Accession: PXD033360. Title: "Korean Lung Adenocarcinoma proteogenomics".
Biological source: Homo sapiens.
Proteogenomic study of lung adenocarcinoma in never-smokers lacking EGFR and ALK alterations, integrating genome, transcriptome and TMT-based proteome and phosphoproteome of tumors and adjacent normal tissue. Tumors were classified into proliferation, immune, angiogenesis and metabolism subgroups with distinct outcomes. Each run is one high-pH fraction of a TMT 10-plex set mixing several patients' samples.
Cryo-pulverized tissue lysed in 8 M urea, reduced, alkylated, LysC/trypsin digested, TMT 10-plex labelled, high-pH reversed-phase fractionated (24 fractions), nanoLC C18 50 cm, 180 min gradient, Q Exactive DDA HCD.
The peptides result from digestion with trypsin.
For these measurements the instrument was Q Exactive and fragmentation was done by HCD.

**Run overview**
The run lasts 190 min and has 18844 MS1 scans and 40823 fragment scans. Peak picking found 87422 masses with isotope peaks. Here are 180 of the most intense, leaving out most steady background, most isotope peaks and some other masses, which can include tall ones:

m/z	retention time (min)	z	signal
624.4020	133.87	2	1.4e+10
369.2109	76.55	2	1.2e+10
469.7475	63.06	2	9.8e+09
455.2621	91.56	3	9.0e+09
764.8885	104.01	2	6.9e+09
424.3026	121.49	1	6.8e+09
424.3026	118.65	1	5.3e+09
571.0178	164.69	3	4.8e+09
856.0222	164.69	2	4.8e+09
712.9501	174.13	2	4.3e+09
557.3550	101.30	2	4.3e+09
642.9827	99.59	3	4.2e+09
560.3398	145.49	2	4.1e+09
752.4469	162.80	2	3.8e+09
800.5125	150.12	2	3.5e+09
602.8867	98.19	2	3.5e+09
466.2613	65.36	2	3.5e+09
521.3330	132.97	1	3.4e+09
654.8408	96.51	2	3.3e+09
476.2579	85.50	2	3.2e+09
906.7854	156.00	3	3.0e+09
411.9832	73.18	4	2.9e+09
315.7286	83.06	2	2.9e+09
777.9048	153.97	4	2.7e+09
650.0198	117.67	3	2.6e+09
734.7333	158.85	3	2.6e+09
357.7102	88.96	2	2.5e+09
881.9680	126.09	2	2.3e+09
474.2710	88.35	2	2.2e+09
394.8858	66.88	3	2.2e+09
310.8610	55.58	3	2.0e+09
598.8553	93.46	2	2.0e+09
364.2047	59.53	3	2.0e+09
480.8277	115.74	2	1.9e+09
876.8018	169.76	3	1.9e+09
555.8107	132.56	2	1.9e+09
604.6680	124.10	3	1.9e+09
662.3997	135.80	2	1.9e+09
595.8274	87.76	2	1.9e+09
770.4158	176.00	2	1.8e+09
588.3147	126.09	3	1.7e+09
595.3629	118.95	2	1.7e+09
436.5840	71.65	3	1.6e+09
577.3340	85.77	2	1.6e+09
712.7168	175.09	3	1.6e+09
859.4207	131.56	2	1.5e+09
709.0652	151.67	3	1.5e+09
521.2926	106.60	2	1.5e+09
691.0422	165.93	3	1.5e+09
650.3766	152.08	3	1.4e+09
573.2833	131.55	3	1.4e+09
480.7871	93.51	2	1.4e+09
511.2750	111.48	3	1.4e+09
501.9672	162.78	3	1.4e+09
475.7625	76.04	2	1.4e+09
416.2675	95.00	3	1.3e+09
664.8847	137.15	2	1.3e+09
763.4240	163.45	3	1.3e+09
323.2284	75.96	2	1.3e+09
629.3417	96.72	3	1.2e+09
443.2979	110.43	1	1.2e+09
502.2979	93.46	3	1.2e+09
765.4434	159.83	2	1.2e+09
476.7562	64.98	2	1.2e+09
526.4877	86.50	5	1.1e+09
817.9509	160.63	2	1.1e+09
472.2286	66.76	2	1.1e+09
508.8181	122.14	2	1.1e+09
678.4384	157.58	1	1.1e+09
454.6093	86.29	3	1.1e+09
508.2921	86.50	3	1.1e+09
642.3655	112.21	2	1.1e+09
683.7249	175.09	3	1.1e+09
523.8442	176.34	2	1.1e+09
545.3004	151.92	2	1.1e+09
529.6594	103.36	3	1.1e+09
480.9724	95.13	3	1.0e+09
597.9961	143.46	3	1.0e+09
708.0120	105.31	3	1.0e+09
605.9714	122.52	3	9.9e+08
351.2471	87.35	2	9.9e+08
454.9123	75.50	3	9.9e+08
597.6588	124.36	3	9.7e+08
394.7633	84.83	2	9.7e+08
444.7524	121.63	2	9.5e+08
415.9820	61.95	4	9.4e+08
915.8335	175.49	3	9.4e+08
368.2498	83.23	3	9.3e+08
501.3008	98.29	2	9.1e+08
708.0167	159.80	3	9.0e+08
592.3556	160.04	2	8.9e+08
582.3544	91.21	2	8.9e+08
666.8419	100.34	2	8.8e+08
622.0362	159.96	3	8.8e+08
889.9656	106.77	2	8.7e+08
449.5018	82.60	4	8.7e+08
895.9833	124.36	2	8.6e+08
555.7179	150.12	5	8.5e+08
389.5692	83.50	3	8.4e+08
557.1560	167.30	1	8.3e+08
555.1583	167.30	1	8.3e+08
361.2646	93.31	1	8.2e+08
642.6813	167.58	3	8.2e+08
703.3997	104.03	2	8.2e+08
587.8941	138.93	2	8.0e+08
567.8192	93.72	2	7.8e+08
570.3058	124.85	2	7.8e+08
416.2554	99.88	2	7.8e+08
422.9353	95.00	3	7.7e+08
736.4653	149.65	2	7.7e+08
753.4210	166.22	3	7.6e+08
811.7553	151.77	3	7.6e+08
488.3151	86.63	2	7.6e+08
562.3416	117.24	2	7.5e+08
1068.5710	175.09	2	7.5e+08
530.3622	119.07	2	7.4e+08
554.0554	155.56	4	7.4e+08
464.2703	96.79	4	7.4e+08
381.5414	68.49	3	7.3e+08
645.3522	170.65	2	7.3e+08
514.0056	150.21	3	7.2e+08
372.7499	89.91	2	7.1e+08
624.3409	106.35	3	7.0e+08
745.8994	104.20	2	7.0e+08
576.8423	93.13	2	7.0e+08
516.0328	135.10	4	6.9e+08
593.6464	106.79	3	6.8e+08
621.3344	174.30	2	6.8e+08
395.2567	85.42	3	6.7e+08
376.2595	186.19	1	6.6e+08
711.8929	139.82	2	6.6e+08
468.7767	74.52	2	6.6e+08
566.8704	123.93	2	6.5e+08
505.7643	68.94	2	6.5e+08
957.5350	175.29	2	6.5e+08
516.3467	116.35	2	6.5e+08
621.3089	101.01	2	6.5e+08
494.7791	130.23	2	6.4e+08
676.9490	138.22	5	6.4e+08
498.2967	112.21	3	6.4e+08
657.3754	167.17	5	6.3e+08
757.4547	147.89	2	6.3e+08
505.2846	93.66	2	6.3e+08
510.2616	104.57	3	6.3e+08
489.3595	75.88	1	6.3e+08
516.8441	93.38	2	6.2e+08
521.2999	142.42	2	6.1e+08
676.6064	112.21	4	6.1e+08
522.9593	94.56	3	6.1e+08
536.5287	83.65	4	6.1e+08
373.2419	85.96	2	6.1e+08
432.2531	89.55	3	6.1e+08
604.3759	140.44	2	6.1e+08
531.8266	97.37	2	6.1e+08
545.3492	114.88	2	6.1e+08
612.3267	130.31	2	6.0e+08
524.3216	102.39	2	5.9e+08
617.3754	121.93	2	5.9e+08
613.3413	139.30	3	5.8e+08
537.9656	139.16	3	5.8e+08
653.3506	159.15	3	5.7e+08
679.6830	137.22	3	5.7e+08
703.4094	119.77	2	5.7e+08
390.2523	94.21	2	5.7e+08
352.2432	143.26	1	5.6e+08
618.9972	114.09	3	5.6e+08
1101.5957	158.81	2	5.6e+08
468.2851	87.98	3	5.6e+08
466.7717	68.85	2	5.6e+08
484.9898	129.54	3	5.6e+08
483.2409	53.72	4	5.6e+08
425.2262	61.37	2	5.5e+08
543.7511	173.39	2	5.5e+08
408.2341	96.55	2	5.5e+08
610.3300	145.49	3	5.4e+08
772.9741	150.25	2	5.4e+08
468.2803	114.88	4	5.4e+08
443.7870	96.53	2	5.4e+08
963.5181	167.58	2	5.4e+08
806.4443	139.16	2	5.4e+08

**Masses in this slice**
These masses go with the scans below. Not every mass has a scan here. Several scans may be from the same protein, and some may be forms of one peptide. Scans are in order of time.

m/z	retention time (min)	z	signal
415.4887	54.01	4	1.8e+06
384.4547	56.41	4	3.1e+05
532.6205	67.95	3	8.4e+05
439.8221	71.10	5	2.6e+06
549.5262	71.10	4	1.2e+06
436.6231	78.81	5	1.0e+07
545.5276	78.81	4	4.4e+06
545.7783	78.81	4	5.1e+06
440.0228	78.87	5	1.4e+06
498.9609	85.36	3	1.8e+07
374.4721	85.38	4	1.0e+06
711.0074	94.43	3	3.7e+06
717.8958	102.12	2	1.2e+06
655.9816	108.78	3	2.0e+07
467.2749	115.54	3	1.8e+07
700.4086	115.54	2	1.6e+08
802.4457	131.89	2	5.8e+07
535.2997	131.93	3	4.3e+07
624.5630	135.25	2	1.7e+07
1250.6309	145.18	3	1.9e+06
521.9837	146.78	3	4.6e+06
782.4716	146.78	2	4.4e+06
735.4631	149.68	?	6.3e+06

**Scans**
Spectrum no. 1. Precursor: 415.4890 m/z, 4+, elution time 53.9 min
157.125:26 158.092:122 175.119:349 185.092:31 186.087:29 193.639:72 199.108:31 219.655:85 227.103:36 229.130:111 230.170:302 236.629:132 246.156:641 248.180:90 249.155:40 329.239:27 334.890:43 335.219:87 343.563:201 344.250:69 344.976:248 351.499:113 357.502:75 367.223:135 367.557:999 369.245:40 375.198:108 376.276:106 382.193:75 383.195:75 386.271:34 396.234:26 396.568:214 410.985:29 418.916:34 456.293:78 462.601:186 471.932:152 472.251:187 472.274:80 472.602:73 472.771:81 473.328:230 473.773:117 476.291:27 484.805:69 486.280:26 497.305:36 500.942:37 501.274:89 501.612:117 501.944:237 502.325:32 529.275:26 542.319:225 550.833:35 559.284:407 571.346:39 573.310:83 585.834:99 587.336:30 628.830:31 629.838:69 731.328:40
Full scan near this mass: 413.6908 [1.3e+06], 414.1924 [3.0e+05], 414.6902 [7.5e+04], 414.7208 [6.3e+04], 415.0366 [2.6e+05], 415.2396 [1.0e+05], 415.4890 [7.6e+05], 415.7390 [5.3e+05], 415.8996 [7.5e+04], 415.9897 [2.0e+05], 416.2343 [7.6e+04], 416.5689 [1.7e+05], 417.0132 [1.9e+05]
Ions assigned:
y1 175.119
y2 246.156
y3 375.198
y4 472.251
y4++ 236.629
y5 559.284
y7 731.328
y9++ 573.310
b1 386.271
b1++ 193.639
b3 571.346
b6++ 550.833
b6+++ 367.557
b7+++ 396.568
b9+++ 471.932
y1-NH3 158.092
y2-NH3 229.130
y10-NH3++ 628.830
b2-NH3 497.305
b2-NH3++ 249.155
b4-NH3++ 456.293
b5-NH3++ 484.805
b6-NH3++ 542.319
b7-NH3++ 585.834
p-H2O++++ 410.985
int(SP) 185.092
int(QG) 186.087
int(PE-CO) 199.108
int(PE) 227.103
int(GK[TMT6plex]GD) 587.336
cleaved tag 230.170
Plausible peptides:
1. [TMT6plex]-RQGK[TMT6plex]GDSPEAR, very strong, 99%
Source protein: Vinculin (VCL, P18206)

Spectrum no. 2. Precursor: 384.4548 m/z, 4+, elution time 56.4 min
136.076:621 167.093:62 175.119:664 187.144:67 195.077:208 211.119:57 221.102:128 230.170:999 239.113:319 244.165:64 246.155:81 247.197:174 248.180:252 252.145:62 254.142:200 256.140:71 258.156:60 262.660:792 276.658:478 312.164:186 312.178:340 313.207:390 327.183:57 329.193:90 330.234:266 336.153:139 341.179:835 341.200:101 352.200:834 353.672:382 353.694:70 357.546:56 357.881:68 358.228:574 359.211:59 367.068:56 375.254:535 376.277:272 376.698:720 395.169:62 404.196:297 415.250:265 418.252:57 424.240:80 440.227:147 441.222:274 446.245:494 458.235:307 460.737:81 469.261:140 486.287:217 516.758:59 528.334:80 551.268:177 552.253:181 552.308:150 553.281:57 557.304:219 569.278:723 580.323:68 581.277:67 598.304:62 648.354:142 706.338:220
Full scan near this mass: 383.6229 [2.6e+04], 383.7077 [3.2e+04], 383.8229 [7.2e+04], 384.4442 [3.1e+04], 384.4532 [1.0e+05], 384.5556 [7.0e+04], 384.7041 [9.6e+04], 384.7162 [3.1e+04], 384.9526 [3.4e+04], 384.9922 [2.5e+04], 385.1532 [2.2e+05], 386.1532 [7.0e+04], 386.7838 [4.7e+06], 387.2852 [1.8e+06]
Ions assigned:
y1 175.119
y2 312.178
y3 441.222
y4 569.278
y5 706.338
y5++ 353.672
y6++ 404.196
y7++ 460.737
b1 358.228
b2 486.287
y4-H2O 551.268
y4-NH3 552.253
b2-NH3 469.261
b3-NH3 598.304
a1 330.234
int(LTH) 352.200
int(HQE) 395.169
cleaved tag 230.170
Plausible peptides:
1. [TMT6plex]-QQELTHQEHR, very strong, 99%
Source protein: Vinculin (VCL, P18206)

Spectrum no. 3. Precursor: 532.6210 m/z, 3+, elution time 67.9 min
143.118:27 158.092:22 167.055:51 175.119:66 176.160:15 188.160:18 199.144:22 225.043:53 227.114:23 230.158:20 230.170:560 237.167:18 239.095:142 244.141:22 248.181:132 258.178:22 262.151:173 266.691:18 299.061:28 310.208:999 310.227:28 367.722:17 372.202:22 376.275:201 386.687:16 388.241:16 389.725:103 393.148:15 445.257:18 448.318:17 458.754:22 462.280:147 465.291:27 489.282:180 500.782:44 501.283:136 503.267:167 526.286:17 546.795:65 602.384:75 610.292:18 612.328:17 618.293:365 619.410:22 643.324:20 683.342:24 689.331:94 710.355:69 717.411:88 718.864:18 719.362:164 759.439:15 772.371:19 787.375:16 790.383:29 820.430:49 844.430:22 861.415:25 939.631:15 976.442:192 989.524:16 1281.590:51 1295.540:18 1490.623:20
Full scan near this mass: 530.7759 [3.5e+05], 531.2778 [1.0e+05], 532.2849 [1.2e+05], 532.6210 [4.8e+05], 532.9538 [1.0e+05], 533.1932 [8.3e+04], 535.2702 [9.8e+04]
Ions assigned:
y1 376.275
y2++ 266.691
y3 619.410
y3++ 310.208
y4++ 367.722
y7++ 489.282
y8++ 546.795
b2 388.241
b3 503.267
b4 618.293
b5 689.331
b6 790.383
b7 861.415
b8 976.442
b10++ 610.292
y2-NH3++ 258.178
y3-NH3 602.384
y4-NH3 717.411
b6-H2O 772.371
p-H2O+++ 526.286
int(SR) 244.141
cleaved tag 230.170
Plausible peptides:
1. [TMT6plex]-GTDDATADSRK[TMT6plex] selected as M+1, very strong, 99%
Source protein: Dipeptidyl peptidase 4 (DPP4, P27487)

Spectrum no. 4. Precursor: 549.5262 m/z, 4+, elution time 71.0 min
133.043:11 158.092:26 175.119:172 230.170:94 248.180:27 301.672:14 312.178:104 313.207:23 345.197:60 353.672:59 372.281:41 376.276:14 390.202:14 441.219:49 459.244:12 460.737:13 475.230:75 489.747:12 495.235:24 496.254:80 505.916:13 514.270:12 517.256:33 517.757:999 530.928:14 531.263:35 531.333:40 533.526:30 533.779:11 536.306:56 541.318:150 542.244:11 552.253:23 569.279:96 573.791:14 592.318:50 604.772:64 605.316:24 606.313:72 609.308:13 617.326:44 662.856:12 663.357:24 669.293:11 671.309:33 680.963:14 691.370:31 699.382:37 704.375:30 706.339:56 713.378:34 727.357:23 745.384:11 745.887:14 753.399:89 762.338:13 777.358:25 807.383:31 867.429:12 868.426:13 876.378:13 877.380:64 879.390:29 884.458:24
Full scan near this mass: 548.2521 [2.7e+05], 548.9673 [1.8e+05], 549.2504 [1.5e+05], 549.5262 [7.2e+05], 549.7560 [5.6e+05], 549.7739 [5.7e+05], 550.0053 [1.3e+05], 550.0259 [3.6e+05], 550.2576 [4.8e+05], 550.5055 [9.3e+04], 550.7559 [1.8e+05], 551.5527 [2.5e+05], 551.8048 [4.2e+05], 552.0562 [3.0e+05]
Compared with scan 2, the neutral mass is about 660.29 Da heavier. The peaks in common include scan 2's y1, y2, y3, y4, y5, y5++ and y7++.
Ions assigned:
y1 175.119
y2 312.178
y3 441.219
y4 569.279
y5 706.339
y5++ 353.672
y6 807.383
y7++ 460.737
y12+++ 530.928
b3 605.316
b7++ 573.791
b10++ 745.384
y1-NH3 158.092
y4-NH3 552.253
b3-CH4SO 541.318
p-CH4SO++++ 533.526
cleaved tag 230.170
p-CH4SO++++ isotope 533.779
b10++ isotope 745.887
Plausible peptides:
1. [TMT6plex]-M[Oxidation]IDERQQELTHQEHR, very strong, 99%
Source protein: Vinculin (VCL, P18206)

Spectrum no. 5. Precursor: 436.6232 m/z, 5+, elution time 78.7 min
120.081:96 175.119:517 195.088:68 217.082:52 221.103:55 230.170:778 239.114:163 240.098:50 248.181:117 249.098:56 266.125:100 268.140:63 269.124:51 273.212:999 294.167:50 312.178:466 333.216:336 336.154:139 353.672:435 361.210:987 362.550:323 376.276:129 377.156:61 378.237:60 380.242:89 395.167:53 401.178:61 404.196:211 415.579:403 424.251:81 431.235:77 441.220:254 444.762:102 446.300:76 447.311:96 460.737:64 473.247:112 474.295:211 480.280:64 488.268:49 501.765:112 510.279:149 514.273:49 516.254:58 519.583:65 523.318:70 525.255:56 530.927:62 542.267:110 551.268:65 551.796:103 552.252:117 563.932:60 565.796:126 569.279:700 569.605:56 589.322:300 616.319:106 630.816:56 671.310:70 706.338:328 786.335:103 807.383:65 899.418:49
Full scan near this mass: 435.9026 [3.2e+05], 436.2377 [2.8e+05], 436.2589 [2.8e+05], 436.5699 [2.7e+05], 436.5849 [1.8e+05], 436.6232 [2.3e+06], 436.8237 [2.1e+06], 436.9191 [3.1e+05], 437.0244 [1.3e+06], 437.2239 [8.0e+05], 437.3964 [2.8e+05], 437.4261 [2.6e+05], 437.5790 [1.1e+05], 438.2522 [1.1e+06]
Against scan 4, this peptide measures about 16.00 Da lighter. The peaks in common include scan 4's y2, y3, y4, y5, y5++, y6, y7++ and y12+++. Shifted by that mass, divided by the ion's charge: that scan's b3 to 589.322, b7++ to 565.796.
Ions assigned:
y1 175.119
y2 312.178
y3 441.220
y4 569.279
y5 706.338
y5++ 353.672
y6 807.383
y6++ 404.196
y7++ 460.737
y8++ 525.255
y12+++ 530.927
b1 361.210
b2 474.295
b3 589.322
b6++ 501.765
b7++ 565.796
y2-H2O 294.167
y4-H2O 551.268
y4-NH3 552.252
y8-H2O++ 516.254
a1 333.216
a2 446.300
int(TH-H2O) 221.103
int(TH) 239.114
int(HQ) 266.125
int(HQE-H2O) 377.156
int(HQE) 395.167
int(DER) 401.178
int(ERQQ) 542.267
cleaved tag 230.170
Plausible peptides:
1. [TMT6plex]-MIDERQQELTHQEHR, very strong, 99%
Source protein: Vinculin (VCL, P18206)

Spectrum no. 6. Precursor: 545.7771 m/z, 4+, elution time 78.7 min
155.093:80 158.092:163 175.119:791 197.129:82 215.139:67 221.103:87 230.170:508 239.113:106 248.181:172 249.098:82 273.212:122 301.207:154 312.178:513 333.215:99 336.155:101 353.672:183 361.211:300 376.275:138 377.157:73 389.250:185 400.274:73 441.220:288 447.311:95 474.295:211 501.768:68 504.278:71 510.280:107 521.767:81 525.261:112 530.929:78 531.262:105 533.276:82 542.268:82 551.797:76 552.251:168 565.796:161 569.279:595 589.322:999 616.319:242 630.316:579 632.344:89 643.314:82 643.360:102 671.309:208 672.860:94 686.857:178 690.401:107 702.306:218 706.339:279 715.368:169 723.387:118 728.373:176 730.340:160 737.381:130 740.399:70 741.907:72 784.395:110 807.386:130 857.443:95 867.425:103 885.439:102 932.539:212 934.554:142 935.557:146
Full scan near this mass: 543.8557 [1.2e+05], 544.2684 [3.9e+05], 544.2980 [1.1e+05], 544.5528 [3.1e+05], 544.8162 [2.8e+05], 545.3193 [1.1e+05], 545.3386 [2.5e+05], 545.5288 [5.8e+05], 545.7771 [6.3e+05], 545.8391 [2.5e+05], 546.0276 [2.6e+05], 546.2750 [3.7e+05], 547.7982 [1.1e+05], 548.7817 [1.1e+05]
Ions assigned:
y1 175.119
y2 312.178
y3 441.220
y4 569.279
y5 706.339
y5++ 353.672
y6 807.386
y8++ 525.261
y12+++ 530.929
b1 361.211
b2 474.295
b3 589.322
b6++ 501.768
b7++ 565.796
b8++ 630.316
b9++ 686.857
b10++ 737.381
y1-NH3 158.092
y4-NH3 552.251
b5-NH3 857.443
b10-H2O++ 728.373
a1 333.215
int(LT-H2O) 197.129
int(LT) 215.139
int(TH-H2O) 221.103
int(TH) 239.113
int(ERQQ) 542.268
cleaved tag 230.170
y12+++ isotope 531.262
Plausible peptides:
1. [TMT6plex]-MIDERQQELTHQEHR selected as M+1, very strong, 99%
Source protein: Vinculin (VCL, P18206)

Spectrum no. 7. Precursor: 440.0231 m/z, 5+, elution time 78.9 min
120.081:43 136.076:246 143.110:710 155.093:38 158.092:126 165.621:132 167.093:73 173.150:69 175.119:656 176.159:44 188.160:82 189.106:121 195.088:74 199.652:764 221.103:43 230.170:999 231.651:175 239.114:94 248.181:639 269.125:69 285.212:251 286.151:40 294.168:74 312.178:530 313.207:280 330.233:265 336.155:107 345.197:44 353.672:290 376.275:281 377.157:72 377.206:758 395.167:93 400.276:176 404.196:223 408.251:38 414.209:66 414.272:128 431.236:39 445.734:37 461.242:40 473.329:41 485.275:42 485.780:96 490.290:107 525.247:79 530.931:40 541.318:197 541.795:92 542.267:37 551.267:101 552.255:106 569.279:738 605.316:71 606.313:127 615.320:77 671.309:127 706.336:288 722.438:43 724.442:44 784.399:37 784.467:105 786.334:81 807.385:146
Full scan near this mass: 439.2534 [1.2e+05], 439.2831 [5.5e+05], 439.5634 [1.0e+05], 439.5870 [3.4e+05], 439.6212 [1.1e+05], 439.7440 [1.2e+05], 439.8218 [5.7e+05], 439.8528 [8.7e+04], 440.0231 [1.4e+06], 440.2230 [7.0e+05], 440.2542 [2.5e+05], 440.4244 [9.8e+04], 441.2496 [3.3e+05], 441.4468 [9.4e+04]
Ions assigned:
y1 175.119
y2 312.178
y4 569.279
y5 706.336
y5++ 353.672
y6 807.385
y6++ 404.196
y12+++ 530.931
b1 377.206
b2 490.290
b3 605.316
b5++ 445.734
y1-NH3 158.092
y2-H2O 294.168
y4-H2O 551.267
y4-NH3 552.255
b3-CH4SO 541.318
int(HQE-H2O) 377.157
int(HQE) 395.167
int(ERQ) 414.209
int(ERQQ) 542.267
cleaved tag 230.170
Plausible peptides:
1. [TMT6plex]-M[Oxidation]IDERQQELTHQEHR selected as M+1, very strong, 99%
Source protein: Vinculin (VCL, P18206)

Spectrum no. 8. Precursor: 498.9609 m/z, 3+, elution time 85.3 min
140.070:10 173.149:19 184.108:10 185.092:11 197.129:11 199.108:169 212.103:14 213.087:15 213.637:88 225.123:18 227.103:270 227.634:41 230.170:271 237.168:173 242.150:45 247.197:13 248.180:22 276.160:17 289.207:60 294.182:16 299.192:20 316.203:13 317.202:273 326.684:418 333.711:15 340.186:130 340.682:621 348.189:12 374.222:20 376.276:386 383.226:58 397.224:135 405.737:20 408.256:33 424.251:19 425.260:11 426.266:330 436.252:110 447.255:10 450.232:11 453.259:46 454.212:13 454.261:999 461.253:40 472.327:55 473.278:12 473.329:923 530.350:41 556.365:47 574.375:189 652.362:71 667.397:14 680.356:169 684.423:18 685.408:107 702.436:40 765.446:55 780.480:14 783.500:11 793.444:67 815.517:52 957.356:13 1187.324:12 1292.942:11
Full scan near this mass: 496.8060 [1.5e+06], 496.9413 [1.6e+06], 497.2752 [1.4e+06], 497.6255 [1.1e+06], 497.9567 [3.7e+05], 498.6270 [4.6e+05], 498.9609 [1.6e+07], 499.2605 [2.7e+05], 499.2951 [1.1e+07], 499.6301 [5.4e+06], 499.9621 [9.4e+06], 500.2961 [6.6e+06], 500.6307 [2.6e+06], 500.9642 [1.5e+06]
Ions assigned:
y1 376.276
y2 473.329
y2++ 237.168
y3 574.375
y4 702.436
y5 815.517
b1 317.202
b2 454.261
b2++ 227.634
b3++ 276.160
b4 680.356
b4++ 340.682
b5 793.444
b5++ 397.224
b6++ 461.253
y3-H2O 556.365
y4-H2O 684.423
y4-NH3 685.408
b2-H2O 436.252
a1 289.207
a2 426.266
a4 652.362
a5 765.446
int(TP) 199.108
int(PE) 227.103
int(LQ) 242.150
int(PEL) 340.186
cleaved tag 230.170
Plausible peptides:
1. [TMT6plex]-SHPELQTPK[TMT6plex], very strong, 99%
Source protein: Trans-Golgi network integral membrane protein 2 (TGOLN2, O43493)

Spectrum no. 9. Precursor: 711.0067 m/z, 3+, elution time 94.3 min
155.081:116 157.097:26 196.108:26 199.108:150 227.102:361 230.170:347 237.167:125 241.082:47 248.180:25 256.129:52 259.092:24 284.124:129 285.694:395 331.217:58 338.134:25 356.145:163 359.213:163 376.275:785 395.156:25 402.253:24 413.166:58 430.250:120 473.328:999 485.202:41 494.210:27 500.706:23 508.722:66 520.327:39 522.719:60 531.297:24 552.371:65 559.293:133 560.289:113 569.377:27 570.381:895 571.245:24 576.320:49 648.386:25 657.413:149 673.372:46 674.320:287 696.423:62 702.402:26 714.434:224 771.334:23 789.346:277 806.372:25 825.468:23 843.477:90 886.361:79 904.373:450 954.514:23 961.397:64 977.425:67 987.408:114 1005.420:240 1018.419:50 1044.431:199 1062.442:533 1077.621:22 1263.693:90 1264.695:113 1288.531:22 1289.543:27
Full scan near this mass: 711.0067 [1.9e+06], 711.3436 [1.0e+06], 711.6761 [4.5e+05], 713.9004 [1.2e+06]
Ions assigned:
y1 376.275
y2 473.328
y2++ 237.167
y3 570.381
y3++ 285.694
y4 657.413
y5 714.434
y6 843.477
b1 359.213
b2 430.250
b3 559.293
b4 674.320
b5 789.346
b6 904.373
b7 1005.420
b8 1062.442
b10 1288.531
y3-H2O 552.371
y5-H2O 696.423
y6-H2O 825.468
y7-H2O 954.514
b5-H2O 771.334
b6-H2O 886.361
b7-H2O 987.408
b8-H2O 1044.431
a1 331.217
a2 402.253
a3 531.297
a7 977.425
int(GP) 155.081
int(PE-CO) 199.108
int(PE) 227.102
int(EE-H2O) 241.082
int(TGP) 256.129
int(EE) 259.092
int(GPE) 284.124
int(PEE-H2O) 338.134
int(PEE) 356.145
int(GPEE) 413.166
cleaved tag 230.170
b10 isotope 1289.543
Plausible peptides:
1. [TMT6plex]-EAEDDDTGPEEGSPPK[TMT6plex], very strong, 99%
Source protein: Trans-Golgi network integral membrane protein 2 (TGOLN2, O43493)

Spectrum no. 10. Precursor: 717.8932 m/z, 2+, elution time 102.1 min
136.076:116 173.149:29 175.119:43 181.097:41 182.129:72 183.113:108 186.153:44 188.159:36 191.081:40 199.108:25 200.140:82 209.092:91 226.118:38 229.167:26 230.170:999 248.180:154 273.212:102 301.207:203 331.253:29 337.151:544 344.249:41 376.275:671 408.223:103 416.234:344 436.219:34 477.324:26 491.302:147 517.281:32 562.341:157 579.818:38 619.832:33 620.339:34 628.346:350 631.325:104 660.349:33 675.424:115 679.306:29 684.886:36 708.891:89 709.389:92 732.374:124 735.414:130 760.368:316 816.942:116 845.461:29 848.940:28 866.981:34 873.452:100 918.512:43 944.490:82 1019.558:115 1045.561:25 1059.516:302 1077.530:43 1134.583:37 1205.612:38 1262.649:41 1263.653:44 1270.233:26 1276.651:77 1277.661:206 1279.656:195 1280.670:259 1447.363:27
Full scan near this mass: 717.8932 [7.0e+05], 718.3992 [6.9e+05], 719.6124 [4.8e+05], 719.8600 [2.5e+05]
Ions assigned:
y1 376.275
y2 491.302
y3 562.341
y4 675.424
y6 918.512
y7 1019.558
y8 1134.583
b1 301.207
b2 416.234
b3 517.281
b4 631.325
b5 760.368
b6 873.452
b7 944.490
b8 1059.516
a1 273.212
a5 732.374
a6 845.461
p-H2O++ 708.891
p-NH3++ 709.389
cleaved tag 230.170
Plausible peptides:
1. [TMT6plex]-ADTNQ[Deamidated]LADK[TMT6plex], very strong, 98%
Source protein: Trans-Golgi network integral membrane protein 2 (TGOLN2, O43493)

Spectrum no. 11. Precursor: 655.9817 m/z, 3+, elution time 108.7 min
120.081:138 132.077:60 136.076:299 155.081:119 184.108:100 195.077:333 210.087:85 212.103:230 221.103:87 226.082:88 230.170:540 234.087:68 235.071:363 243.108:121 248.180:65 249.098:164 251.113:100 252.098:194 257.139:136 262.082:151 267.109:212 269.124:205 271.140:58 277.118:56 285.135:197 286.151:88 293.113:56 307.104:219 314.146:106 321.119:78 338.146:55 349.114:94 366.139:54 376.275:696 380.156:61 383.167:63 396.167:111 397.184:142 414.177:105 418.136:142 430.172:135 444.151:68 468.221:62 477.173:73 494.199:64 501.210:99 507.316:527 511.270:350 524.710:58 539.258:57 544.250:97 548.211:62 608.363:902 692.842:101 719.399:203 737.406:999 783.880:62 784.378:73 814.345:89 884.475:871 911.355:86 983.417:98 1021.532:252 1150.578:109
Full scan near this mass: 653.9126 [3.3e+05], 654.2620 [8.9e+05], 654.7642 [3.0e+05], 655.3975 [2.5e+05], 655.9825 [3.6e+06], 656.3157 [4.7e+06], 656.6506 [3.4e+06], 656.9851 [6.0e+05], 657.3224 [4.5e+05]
Ions assigned:
y1 376.275
y2 507.316
y3 608.363
y4 737.406
y5 884.475
y6 1021.532
y6++ 511.270
y7 1150.578
y9++ 692.842
b2 212.103
b3 269.124
b4 383.167
y4-H2O 719.399
y11-NH3++ 783.880
b2-NH3 195.077
b3-H2O 251.113
b3-NH3 252.098
b4-NH3 366.139
b5-NH3 494.199
a2 184.108
int(PG) 155.081
int(NQ) 243.108
int(EH-H2O) 249.098
int(HF-CO) 257.139
int(EH) 267.109
int(QAA) 271.140
int(FE) 277.118
int(HF) 285.135
int(YE) 293.113
int(NQA) 314.146
int(EHF-H2O) 396.167
int(PGNQ) 397.184
int(EHF) 414.177
int(YEH) 430.172
int(PGNQA) 468.221
int(AYEH) 501.210
int(PGNQAA) 539.258
imm(F) 120.081
imm(Y) 136.076
cleaved tag 230.170
y11-NH3++ isotope 784.378
Plausible peptides:
1. NPGNQAAYEHFETMK[TMT6plex], very strong, 99%
Source protein: Vinculin (VCL, P18206)

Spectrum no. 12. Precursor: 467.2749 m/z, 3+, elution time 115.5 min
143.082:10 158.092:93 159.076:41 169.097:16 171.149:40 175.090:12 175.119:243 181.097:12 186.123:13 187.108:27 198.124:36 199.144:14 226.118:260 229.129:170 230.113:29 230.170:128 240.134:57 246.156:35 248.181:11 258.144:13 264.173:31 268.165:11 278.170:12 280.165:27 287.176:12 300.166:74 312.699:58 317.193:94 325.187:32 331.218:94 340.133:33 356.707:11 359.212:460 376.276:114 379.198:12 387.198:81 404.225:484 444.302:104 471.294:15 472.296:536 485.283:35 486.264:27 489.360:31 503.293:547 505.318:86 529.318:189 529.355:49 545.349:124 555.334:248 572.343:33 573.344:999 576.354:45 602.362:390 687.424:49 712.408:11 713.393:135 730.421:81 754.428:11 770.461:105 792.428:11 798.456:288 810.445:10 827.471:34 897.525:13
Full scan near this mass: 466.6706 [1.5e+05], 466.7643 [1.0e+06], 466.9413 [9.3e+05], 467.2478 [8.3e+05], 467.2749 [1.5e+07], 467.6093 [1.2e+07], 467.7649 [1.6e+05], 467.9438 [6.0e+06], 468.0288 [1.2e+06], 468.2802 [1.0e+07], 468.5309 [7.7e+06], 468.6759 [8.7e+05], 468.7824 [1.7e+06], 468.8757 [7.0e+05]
Ions assigned:
y1 175.119
y2 246.156
y3 317.193
y4 404.225
y5 503.293
y6 602.362
y7 730.421
y8 827.471
b1 359.212
b2 472.296
b3 573.344
b5 798.456
b6 897.525
y1-NH3 158.092
y2-NH3 229.129
y3-NH3 300.166
y4-NH3 387.198
y5-H2O 485.283
y5-NH3 486.264
y7-H2O 712.408
y7-NH3 713.393
y7-H2O++ 356.707
y8-NH3 810.445
b3-H2O 555.334
a1 331.218
a2 444.302
a3 545.349
a5 770.461
int(AA) 143.082
int(SA) 159.076
int(VS-H2O) 169.097
int(VV-CO) 171.149
int(VS) 187.108
int(PQ-CO) 198.124
int(VV) 199.144
int(PQ) 226.118
int(SAA) 230.113
int(VSA-H2O) 240.134
int(VSA) 258.144
int(PQV) 325.187
cleaved tag 230.170
Plausible peptides:
1. [TMT6plex]-ELTPQVVSAAR, very strong, 99%
Source protein: Vinculin (VCL, P18206)

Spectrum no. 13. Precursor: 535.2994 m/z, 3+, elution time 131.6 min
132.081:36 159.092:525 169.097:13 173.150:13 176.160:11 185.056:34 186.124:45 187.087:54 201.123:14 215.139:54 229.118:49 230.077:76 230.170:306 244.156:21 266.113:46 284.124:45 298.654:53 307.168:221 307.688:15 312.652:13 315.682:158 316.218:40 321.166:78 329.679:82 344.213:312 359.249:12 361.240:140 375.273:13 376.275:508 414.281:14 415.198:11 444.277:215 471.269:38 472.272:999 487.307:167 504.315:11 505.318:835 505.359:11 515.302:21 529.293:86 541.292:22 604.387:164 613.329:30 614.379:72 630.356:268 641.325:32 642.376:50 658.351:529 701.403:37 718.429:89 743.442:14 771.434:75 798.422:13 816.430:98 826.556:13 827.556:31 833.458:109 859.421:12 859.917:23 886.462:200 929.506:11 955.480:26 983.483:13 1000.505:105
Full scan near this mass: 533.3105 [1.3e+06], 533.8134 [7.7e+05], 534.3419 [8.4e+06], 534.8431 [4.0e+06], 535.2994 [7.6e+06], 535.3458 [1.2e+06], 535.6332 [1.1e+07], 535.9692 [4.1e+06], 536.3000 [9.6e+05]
Ions assigned:
y1 376.275
y2 505.318
y3 604.387
y4 718.429
y5 833.458
b1 344.213
b2 472.272
b3 658.351
b4 771.434
b5 886.462
b6 1000.505
y1-NH3 359.249
y2-H2O 487.307
y2-H2O++ 244.156
y4-NH3 701.403
y5-NH3 816.430
y6-NH3 929.506
b3-NH3 641.325
b6-NH3 983.483
a1 316.218
a2 444.277
a3 630.356
a4 743.442
p-H2O+++ 529.293
int(ID-CO) 201.123
int(ID) 229.118
int(DN) 230.077
int(WID) 415.198
imm(W) 159.092
cleaved tag 230.170
Plausible peptides:
1. [TMT6plex]-NQWIDNVEK[TMT6plex], very strong, 99%
Source protein: Vinculin (VCL, P18206)

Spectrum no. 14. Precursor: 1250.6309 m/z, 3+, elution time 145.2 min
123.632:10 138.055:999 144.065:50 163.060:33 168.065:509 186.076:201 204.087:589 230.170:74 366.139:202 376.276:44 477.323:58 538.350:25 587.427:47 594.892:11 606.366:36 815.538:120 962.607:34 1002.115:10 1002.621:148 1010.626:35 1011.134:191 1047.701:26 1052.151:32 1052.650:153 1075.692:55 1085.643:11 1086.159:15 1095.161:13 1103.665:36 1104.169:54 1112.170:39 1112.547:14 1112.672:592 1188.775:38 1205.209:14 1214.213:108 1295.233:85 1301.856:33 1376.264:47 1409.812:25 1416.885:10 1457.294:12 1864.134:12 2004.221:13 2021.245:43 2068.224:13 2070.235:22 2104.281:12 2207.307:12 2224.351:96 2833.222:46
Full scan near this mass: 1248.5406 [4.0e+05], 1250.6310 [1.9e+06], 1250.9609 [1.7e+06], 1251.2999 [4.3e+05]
Ions assigned:
y1 376.276
y2 477.323
y3 606.366
b1 587.427
b3 815.538
b4 962.607
b5 1075.692
b5++ 538.350
b6 1188.775
b6++ 594.892
b7 1301.856
a5 1047.701
HexNAc fragment oxonium 138.055
HexNAc fragment oxonium 144.065
HexNAc-2H2O oxonium 168.065
HexNAc-H2O oxonium 186.076
HexNAc oxonium 204.087
HexHexNAc oxonium 366.139
Y0++ 1011.134
Y1++ 1112.672
Y2++ 1214.213
Y3++ 1295.233
Y4++ 1376.264
Y5++ 1457.294
Y0 2021.245
Y1 2224.351
cleaved tag 230.170
Plausible peptides:
1. [TMT6plex]-K[TMT6plex]LDFIILNETK[TMT6plex] plus an N-glycan near 1728 Da; its composition is open, taking the precursor as the M+1 isotope peak, strong, 90%
Source protein: Dipeptidyl peptidase 4 (DPP4, P27487)

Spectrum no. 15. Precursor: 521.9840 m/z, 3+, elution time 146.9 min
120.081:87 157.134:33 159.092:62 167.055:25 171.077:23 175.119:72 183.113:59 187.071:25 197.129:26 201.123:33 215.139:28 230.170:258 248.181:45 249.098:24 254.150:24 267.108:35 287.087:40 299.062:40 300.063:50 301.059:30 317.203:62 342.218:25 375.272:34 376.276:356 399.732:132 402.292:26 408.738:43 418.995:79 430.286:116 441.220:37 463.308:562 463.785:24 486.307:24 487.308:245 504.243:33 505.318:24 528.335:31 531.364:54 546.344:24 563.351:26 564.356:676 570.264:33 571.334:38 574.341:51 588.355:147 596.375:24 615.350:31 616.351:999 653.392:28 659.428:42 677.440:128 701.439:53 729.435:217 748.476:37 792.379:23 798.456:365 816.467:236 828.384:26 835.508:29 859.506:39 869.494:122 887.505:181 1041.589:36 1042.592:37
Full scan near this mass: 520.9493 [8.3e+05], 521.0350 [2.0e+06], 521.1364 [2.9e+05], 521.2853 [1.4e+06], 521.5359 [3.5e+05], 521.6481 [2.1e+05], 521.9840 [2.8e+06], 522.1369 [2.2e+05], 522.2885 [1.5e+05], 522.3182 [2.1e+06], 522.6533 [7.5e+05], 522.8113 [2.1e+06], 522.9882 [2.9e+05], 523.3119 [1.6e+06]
Ions assigned:
y1 376.276
y2 463.308
y3 564.356
y4 677.440
y5 748.476
y6 835.508
b1 317.203
b2 430.286
b3 487.308
b4 616.351
b5 729.435
b6 816.467
b7 887.505
y3-H2O 546.344
y4-H2O 659.428
b6-H2O 798.456
b7-H2O 869.494
a2 402.292
a4 588.355
a5 701.439
a7 859.506
int(IS-H2O) 183.113
int(GE) 187.071
int(LT-H2O) 197.129
int(IS) 201.123
int(LT) 215.139
cleaved tag 230.170
Plausible peptides:
1. [TMT6plex]-SLGEISALTSK[TMT6plex], very strong, 99%
Source protein: Vinculin (VCL, P18206)

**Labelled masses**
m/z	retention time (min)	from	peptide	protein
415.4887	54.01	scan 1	[TMT6plex]-RQGK[TMT6plex]GDSPEAR	VCL
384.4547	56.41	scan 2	[TMT6plex]-QQELTHQEHR	VCL
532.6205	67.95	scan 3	[TMT6plex]-GTDDATADSRK[TMT6plex] selected as M+1	DPP4
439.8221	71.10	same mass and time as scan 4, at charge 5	[TMT6plex]-M[Oxidation]IDERQQELTHQEHR	VCL
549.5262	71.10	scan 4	[TMT6plex]-M[Oxidation]IDERQQELTHQEHR	VCL
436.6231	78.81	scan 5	[TMT6plex]-MIDERQQELTHQEHR	VCL
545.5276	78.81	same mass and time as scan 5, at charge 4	[TMT6plex]-MIDERQQELTHQEHR	VCL
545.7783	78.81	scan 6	[TMT6plex]-MIDERQQELTHQEHR selected as M+1	VCL
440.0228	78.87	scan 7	[TMT6plex]-M[Oxidation]IDERQQELTHQEHR selected as M+1	VCL
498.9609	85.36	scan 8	[TMT6plex]-SHPELQTPK[TMT6plex]	TGOLN2
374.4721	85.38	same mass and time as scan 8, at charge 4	[TMT6plex]-SHPELQTPK[TMT6plex]	TGOLN2
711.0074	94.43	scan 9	[TMT6plex]-EAEDDDTGPEEGSPPK[TMT6plex]	TGOLN2
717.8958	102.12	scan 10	[TMT6plex]-ADTNQ[Deamidated]LADK[TMT6plex]	TGOLN2
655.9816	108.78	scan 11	NPGNQAAYEHFETMK[TMT6plex]	VCL
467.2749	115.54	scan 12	[TMT6plex]-ELTPQVVSAAR	VCL
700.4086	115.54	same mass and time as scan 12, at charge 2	[TMT6plex]-ELTPQVVSAAR	VCL
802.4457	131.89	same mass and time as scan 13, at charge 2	[TMT6plex]-NQWIDNVEK[TMT6plex]	VCL
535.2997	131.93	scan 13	[TMT6plex]-NQWIDNVEK[TMT6plex]	VCL
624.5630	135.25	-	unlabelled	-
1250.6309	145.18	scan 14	[TMT6plex]-K[TMT6plex]LDFIILNETK[TMT6plex] carrying about 1728 Da of N-glycan of unsettled composition, taking the precursor as the M+1 isotope peak	DPP4
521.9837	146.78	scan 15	[TMT6plex]-SLGEISALTSK[TMT6plex]	VCL
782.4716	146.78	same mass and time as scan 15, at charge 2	[TMT6plex]-SLGEISALTSK[TMT6plex]	VCL
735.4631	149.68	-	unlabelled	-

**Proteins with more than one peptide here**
- Scans 1, 2, 4, 5, 6, 7, 11, 12, 13 and 15: 7 peptides of Vinculin (VCL, P18206). These scans cover residues 174-188, 434-444, 450-460, 670-680 and 685-708 of its 1134 residues.
- Scans 3 and 14: 2 peptides of Dipeptidyl peptidase 4 (DPP4, P27487). These scans cover residues 31-41 and 513-523 of its 766 residues.
- Scans 8, 9 and 10: 3 peptides of Trans-Golgi network integral membrane protein 2 (TGOLN2, O43493). These scans cover residues 126-134, 278-286 and 325-340 of its 437 residues.